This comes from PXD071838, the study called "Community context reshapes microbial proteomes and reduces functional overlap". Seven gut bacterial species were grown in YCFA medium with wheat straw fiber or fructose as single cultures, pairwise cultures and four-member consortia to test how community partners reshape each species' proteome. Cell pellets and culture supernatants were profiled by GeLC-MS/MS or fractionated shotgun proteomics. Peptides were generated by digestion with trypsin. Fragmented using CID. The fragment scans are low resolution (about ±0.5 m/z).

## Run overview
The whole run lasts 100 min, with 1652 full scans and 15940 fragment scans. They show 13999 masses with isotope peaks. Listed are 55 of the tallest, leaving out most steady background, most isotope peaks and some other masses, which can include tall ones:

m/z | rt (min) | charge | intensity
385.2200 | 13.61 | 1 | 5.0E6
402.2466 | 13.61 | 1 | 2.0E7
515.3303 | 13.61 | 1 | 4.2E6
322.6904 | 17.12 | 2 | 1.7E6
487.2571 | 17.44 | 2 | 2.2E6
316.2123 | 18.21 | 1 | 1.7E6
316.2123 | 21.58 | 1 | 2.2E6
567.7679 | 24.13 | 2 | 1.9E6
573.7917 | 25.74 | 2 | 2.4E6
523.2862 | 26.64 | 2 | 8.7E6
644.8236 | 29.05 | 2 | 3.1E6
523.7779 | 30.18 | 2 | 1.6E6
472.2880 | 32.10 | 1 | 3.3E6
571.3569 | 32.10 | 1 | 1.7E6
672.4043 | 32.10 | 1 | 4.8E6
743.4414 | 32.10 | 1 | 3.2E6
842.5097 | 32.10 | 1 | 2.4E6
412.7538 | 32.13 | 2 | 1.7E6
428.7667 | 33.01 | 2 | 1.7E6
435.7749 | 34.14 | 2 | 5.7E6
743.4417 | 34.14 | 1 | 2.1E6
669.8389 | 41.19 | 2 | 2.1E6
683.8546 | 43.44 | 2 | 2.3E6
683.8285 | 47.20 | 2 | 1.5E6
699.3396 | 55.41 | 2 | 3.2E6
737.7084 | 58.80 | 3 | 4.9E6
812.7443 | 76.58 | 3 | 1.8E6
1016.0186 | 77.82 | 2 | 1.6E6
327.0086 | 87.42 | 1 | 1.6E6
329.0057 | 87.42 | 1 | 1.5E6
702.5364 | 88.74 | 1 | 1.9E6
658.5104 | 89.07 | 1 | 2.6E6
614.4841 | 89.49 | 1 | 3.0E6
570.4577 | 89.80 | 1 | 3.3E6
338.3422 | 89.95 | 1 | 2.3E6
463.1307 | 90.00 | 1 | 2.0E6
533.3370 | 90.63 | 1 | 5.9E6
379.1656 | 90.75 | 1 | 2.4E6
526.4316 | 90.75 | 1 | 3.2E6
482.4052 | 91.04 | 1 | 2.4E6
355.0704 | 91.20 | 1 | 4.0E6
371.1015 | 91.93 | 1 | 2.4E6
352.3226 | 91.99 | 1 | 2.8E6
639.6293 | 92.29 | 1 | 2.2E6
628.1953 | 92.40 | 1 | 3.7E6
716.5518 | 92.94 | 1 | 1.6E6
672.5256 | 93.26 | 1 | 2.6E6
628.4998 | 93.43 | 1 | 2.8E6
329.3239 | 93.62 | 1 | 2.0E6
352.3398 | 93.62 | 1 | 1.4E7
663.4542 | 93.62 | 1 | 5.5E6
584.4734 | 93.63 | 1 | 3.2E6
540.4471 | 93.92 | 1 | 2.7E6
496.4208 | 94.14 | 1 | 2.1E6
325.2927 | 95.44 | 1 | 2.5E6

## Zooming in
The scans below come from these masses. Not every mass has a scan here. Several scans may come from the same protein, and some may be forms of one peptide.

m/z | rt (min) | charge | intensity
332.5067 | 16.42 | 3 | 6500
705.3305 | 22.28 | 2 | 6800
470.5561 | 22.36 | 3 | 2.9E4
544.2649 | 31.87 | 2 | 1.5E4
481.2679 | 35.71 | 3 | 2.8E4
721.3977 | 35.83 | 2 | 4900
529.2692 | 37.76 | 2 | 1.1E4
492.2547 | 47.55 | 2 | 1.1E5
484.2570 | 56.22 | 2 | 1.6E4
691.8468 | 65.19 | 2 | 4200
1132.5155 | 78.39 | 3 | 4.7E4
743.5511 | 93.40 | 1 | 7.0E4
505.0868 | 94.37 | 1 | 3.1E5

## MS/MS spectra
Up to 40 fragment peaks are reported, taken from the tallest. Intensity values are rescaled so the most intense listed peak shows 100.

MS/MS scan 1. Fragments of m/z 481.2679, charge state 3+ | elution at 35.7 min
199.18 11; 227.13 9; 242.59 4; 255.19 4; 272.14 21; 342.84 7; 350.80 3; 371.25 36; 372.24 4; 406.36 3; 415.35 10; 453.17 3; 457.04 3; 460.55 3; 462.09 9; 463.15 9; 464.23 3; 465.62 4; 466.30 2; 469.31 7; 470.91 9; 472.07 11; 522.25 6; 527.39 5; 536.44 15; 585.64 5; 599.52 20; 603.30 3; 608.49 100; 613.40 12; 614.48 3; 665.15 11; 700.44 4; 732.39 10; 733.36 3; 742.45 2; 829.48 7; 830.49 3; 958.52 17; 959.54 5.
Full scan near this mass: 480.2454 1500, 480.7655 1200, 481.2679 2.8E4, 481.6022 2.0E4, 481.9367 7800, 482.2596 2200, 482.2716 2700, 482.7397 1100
Possible sequences:
#1 LIKTEDEEIVPR	99%
Source protein: ATP-dependent helicase/nuclease subunit A (addA, A0A1M5ZV60, Butyrivibrio fibrisolvens)
Peaks accounted for:
- a2, 199.18
- b2, 227.13
- y2-17, 255.19
- y2, 272.14
- b6^2+, 350.80
- y3, 371.25
- y3 iso1, 372.24
- b7^2+, 415.35
- y4-18, 466.30
- b8-18^2+, 470.91
- b9-18^2+, 527.39
- b9^2+, 536.44
- y10-18^2+, 599.52
- y10^2+, 608.49
- y5, 613.40
- y5 iso1, 614.48
- y11^2+, 665.15
- b6, 700.44
- y6, 742.45
- b7, 829.48
- b7 iso1, 830.49
- b8, 958.52
- b8 iso1, 959.54

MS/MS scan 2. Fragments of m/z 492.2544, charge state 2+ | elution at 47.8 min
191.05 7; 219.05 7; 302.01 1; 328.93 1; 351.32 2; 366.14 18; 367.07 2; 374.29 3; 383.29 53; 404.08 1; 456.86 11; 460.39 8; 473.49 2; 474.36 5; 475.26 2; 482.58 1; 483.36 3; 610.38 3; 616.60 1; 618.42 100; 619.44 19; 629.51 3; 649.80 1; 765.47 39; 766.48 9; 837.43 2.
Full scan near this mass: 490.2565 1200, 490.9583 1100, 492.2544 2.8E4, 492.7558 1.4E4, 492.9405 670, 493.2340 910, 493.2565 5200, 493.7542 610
Possible sequences:
#1 AFM[Oxidation]PFGGIK	99%
Source protein: Formate acetyltransferase (SAMN02745229_02783, A0A1M5ZWD1, Butyrivibrio fibrisolvens)
Peaks accounted for:
- a2, 191.05
- b2, 219.05
- b3, 366.14
- b3 iso1, 367.07
- y4, 374.29
- y7^2+, 383.29
- y8^2+, 456.86
- prec-18^2+, 483.36
- b5, 610.38
- y6, 618.42
- y6 iso1, 619.44
- y7, 765.47
- y7 iso1, 766.48
- b8, 837.43

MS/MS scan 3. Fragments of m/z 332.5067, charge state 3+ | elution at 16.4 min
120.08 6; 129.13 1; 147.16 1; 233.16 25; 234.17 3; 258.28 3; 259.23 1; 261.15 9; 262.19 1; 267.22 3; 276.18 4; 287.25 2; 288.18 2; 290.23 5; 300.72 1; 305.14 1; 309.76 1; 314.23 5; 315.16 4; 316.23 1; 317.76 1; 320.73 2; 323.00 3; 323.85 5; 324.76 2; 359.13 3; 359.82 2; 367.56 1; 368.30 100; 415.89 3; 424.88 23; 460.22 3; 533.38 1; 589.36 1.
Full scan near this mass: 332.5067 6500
Possible sequences:
#1 FISDKEEK	99%
Source protein: ATP-dependent helicase/nuclease subunit A (addA, A0A1M5ZV60, Butyrivibrio fibrisolvens)
Peaks accounted for:
- a2, 233.16
- b2, 261.15
- y4^2+, 267.22
- y2, 276.18
- y6-18^2+, 359.13
- y6^2+, 368.30
- y7^2+, 424.88

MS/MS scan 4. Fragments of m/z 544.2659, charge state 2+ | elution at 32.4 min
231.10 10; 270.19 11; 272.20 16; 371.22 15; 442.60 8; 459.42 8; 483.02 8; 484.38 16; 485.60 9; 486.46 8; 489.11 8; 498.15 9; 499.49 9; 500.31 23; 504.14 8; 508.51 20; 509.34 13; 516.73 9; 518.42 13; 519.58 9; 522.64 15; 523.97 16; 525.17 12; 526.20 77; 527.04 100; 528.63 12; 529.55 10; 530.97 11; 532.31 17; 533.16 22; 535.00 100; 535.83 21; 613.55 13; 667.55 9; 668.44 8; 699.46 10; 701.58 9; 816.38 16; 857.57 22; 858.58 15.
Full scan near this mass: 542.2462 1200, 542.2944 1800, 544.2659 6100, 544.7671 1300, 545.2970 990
Possible sequences:
#1 TEDEEIVPR	99%
Source protein: ATP-dependent helicase/nuclease subunit A (addA, A0A1M5ZV60, Butyrivibrio fibrisolvens)
Peaks accounted for:
- b2, 231.10
- y2, 272.20
- y3, 371.22
- y4, 484.38
- prec-18^2+, 535.00
- b7, 816.38
- y7, 857.57
- y7 iso1, 858.58

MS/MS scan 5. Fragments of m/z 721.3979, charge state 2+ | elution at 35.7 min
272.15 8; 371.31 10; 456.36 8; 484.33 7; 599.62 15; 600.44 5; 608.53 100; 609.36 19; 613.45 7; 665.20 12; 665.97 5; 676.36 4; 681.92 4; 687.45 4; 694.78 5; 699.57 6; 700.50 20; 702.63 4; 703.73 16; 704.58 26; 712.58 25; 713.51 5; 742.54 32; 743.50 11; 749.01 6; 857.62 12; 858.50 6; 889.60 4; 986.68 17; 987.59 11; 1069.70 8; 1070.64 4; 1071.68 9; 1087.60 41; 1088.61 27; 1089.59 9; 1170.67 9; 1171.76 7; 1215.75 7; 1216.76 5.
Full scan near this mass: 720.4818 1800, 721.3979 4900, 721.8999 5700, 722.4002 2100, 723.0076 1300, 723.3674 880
Same neutral mass as scan 1, at another charge and at about the same time. The peaks in common include that scan's b6, y2, y3, y5, y6, y10^2+ and y11^2+.
Possible sequences:
#1 LIKTEDEEIVPR	99%
Source protein: ATP-dependent helicase/nuclease subunit A (addA, A0A1M5ZV60, Butyrivibrio fibrisolvens)
Peaks accounted for:
- y2, 272.15
- y3, 371.31
- b4, 456.36
- y4, 484.33
- y10-18^2+, 599.62
- y10^2+, 608.53
- y5, 613.45
- y11^2+, 665.20
- b6, 700.50
- prec-18^2+, 712.58
- y6, 742.54
- y6 iso1, 743.50
- y7, 857.62
- y7 iso1, 858.50
- y8, 986.68
- y8 iso1, 987.59
- y9-18, 1069.70
- b9, 1071.68
- y9, 1087.60
- y9 iso1, 1088.61
- b10, 1170.67
- b10 iso1, 1171.76
- y10, 1215.75
- y10 iso1, 1216.76

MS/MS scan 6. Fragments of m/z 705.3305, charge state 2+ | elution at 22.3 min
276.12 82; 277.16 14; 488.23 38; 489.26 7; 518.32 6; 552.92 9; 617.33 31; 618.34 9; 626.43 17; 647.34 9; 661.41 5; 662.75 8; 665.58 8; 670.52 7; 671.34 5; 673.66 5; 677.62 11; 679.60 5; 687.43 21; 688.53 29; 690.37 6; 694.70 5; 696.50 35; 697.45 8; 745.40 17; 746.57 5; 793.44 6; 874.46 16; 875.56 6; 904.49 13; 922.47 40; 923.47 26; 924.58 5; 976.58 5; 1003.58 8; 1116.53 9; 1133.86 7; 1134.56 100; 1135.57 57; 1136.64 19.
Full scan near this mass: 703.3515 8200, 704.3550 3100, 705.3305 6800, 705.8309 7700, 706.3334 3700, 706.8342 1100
Possible sequences:
#1 ASFTEEKEPDTR	99%
Source protein: ATP-dependent helicase/nuclease subunit A (addA, A0A1M5ZV60, Butyrivibrio fibrisolvens)
Peaks accounted for:
- y2, 276.12
- y4, 488.23
- y4 iso1, 489.26
- b5-18, 518.32
- y9^2+, 552.92
- y5, 617.33
- y5 iso1, 618.34
- y10^2+, 626.43
- b6-18, 647.34
- prec-18^2+, 696.50
- y6, 745.40
- y6 iso1, 746.57
- b7, 793.44
- y7, 874.46
- y7 iso1, 875.56
- b8-18, 904.49
- b8, 922.47
- b8 iso1, 923.47
- y8, 1003.58
- b10-18, 1116.53
- b10, 1134.56
- b10 iso1, 1135.57

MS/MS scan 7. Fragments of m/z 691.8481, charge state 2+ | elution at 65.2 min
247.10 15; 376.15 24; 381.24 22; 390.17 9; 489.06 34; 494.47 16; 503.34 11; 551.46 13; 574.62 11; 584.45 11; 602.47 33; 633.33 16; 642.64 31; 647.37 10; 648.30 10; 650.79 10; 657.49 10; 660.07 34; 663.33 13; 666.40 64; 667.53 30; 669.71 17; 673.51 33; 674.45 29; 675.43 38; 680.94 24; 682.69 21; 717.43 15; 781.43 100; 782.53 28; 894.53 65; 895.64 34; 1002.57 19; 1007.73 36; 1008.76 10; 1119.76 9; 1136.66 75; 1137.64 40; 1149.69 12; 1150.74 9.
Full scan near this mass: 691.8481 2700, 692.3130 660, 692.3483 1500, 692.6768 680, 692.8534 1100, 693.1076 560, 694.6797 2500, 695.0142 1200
Possible sequences:
#1 VM[Oxidation]ELLDN[Deamidated]GIFSK	99%
Source protein: ATP-dependent helicase/nuclease subunit A (addA, A0A1M5ZV60, Butyrivibrio fibrisolvens)
Peaks accounted for:
- b2, 247.10
- b3, 376.15
- y3, 381.24
- y4, 494.47
- y5, 551.46
- b5-18, 584.45
- b5, 602.47
- y11-18^2+, 633.33
- y11^2+, 642.64
- y6, 666.40
- y6 iso1, 667.53
- b6, 717.43
- y7, 781.43
- y7 iso1, 782.53
- y8, 894.53
- y8 iso1, 895.64
- b9, 1002.57
- y9, 1007.73
- y9 iso1, 1008.76
- y10, 1136.66
- y10 iso1, 1137.64
- b10, 1149.69
- b10 iso1, 1150.74

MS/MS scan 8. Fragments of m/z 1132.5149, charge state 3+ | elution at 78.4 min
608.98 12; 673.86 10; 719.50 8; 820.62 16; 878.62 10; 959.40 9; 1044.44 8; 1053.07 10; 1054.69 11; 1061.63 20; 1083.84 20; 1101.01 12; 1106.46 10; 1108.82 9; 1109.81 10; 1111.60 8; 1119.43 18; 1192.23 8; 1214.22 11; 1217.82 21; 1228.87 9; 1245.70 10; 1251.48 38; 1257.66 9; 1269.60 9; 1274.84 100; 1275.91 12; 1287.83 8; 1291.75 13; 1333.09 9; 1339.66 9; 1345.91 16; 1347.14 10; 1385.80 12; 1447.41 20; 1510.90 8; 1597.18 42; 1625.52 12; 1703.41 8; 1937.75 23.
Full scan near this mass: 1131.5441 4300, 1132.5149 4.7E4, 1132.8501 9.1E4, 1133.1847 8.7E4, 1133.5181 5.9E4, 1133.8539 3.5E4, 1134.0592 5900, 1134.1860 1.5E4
Possible sequences:
#1 DFIQNNYTQYDGDESFLAGPTQATDTLWGK	90%
Source protein: Formate acetyltransferase (SAMN02745229_02783, A0A1M5ZWD1, Butyrivibrio fibrisolvens)
Peaks accounted for:
- y6, 719.50
- y7, 820.62
- b7-17, 878.62
- b18^2+, 1061.63
- y11, 1217.82
- y23^2+, 1251.48
- y12, 1274.84
- y12 iso1, 1275.91
- b10, 1287.83
- y24^2+, 1333.09
- y13, 1345.91
- b11-17, 1385.80
- y27^2+, 1510.90
- b28^2+, 1597.18
- b29^2+, 1625.52

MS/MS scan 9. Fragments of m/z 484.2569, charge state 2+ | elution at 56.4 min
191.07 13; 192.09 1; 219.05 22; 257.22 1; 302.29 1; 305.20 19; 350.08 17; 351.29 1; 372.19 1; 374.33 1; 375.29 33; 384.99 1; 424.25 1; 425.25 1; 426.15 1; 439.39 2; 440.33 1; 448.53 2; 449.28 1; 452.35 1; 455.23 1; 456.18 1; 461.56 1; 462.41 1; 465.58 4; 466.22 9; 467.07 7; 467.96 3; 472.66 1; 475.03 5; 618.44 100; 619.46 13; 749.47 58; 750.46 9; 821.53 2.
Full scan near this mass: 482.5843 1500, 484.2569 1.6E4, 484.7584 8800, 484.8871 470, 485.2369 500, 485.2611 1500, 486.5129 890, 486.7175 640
Against scan 2, the neutral mass is about 16.00 Da lighter. Recurring here: scan 2's b2 and y6. Moved by the same mass, divided by the ion's charge: that scan's b3 to 350.08, b8 to 821.53, y7 to 749.47, y7^2+ to 375.29.
Possible sequences:
#1 AFMPFGGIK	99%
Source protein: Formate acetyltransferase (SAMN02745229_02783, A0A1M5ZWD1, Butyrivibrio fibrisolvens)
Peaks accounted for:
- a2, 191.07
- b2, 219.05
- b3, 350.08
- y7^2+, 375.29
- y6, 618.44
- y6 iso1, 619.46
- y7, 749.47
- y7 iso1, 750.46
- b8, 821.53

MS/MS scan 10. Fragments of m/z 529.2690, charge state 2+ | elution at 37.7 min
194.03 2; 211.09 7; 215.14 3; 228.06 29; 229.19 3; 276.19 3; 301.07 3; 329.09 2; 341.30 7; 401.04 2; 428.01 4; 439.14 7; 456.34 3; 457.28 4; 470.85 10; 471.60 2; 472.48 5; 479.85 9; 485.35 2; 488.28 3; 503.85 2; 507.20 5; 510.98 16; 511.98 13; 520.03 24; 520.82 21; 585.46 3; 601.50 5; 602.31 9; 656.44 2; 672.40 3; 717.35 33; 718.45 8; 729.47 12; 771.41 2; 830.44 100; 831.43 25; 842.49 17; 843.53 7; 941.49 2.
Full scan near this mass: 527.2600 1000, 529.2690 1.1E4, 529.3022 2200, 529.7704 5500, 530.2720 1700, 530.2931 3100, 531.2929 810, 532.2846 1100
Possible sequences:
#1 VQIDYYTR	99%
Source protein: ATP-dependent helicase/nuclease subunit A (addA, A0A1M5ZV60, Butyrivibrio fibrisolvens)
Peaks accounted for:
- b2-17, 211.09
- b2, 228.06
- y2, 276.19
- b3, 341.30
- b4, 456.34
- y7-18^2+, 470.85
- y7^2+, 479.85
- prec-18^2+, 520.03
- b5-18, 601.50
- y4, 602.31
- y5, 717.35
- y5 iso1, 718.45
- y6, 830.44
- y6 iso1, 831.43
- y7-17, 941.49

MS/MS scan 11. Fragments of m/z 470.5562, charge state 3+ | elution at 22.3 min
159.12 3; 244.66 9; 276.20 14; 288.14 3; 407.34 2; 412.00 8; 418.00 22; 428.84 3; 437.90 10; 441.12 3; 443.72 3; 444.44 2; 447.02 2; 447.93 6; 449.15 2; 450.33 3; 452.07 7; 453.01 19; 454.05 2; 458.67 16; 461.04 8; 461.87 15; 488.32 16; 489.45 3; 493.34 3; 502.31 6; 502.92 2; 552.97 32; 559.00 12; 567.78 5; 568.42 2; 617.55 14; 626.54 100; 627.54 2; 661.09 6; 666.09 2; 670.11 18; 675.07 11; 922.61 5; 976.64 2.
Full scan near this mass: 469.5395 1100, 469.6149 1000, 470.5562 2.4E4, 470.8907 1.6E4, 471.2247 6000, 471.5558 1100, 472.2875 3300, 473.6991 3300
Same neutral mass as scan 6, in a different charge state and at about the same time. Shared peaks include scan 6's b8, y2, y4, y9^2+ and y10^2+.
Possible sequences:
#1 ASFTEEKEPDTR	99%
Source protein: ATP-dependent helicase/nuclease subunit A (addA, A0A1M5ZV60, Butyrivibrio fibrisolvens)
Peaks accounted for:
- b2, 159.12
- y4^2+, 244.66
- y2, 276.20
- b3-18, 288.14
- b4, 407.34
- y10^3+, 418.00
- y7-18^2+, 428.84
- y7^2+, 437.90
- b8-18^2+, 453.01
- b8^2+, 461.87
- y4, 488.32
- y4 iso1, 489.45
- y8-18^2+, 493.34
- y8^2+, 502.31
- y9^2+, 552.97
- b10-18^2+, 559.00
- b10^2+, 567.78
- y5 or y10-18^2+, 617.55
- y10^2+, 626.54
- y11-18^2+, 661.09
- y11^2+, 670.11
- b8, 922.61

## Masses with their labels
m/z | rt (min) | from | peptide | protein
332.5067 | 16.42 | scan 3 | FISDKEEK | addA
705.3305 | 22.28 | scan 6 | ASFTEEKEPDTR | addA
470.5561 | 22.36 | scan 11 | ASFTEEKEPDTR | addA
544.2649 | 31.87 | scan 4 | TEDEEIVPR | addA
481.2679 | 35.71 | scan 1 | LIKTEDEEIVPR | addA
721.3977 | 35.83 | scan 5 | LIKTEDEEIVPR | addA
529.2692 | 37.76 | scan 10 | VQIDYYTR | addA
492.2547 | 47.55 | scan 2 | AFM[Oxidation]PFGGIK | Formate acetyltransferase (A0A1M5ZWD1)
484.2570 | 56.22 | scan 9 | AFMPFGGIK | Formate acetyltransferase (A0A1M5ZWD1)
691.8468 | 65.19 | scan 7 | VM[Oxidation]ELLDN[Deamidated]GIFSK | addA
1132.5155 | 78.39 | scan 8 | DFIQNNYTQYDGDESFLAGPTQATDTLWGK | Formate acetyltransferase (A0A1M5ZWD1)
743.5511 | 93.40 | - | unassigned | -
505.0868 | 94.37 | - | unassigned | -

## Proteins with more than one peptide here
- Scans 1, 3, 4, 5, 6, 7, 10 and 11: 6 peptides of ATP-dependent helicase/nuclease subunit A (addA, A0A1M5ZV60, Butyrivibrio fibrisolvens). These scans cover residues 1105-1136, 1149-1160 and 1278-1285 of its 1311 residues.
- Scans 2, 8 and 9: 2 peptides of Formate acetyltransferase (SAMN02745229_02783, A0A1M5ZWD1, Butyrivibrio fibrisolvens). These scans cover residues 31-60 and 115-123 of its 764 residues.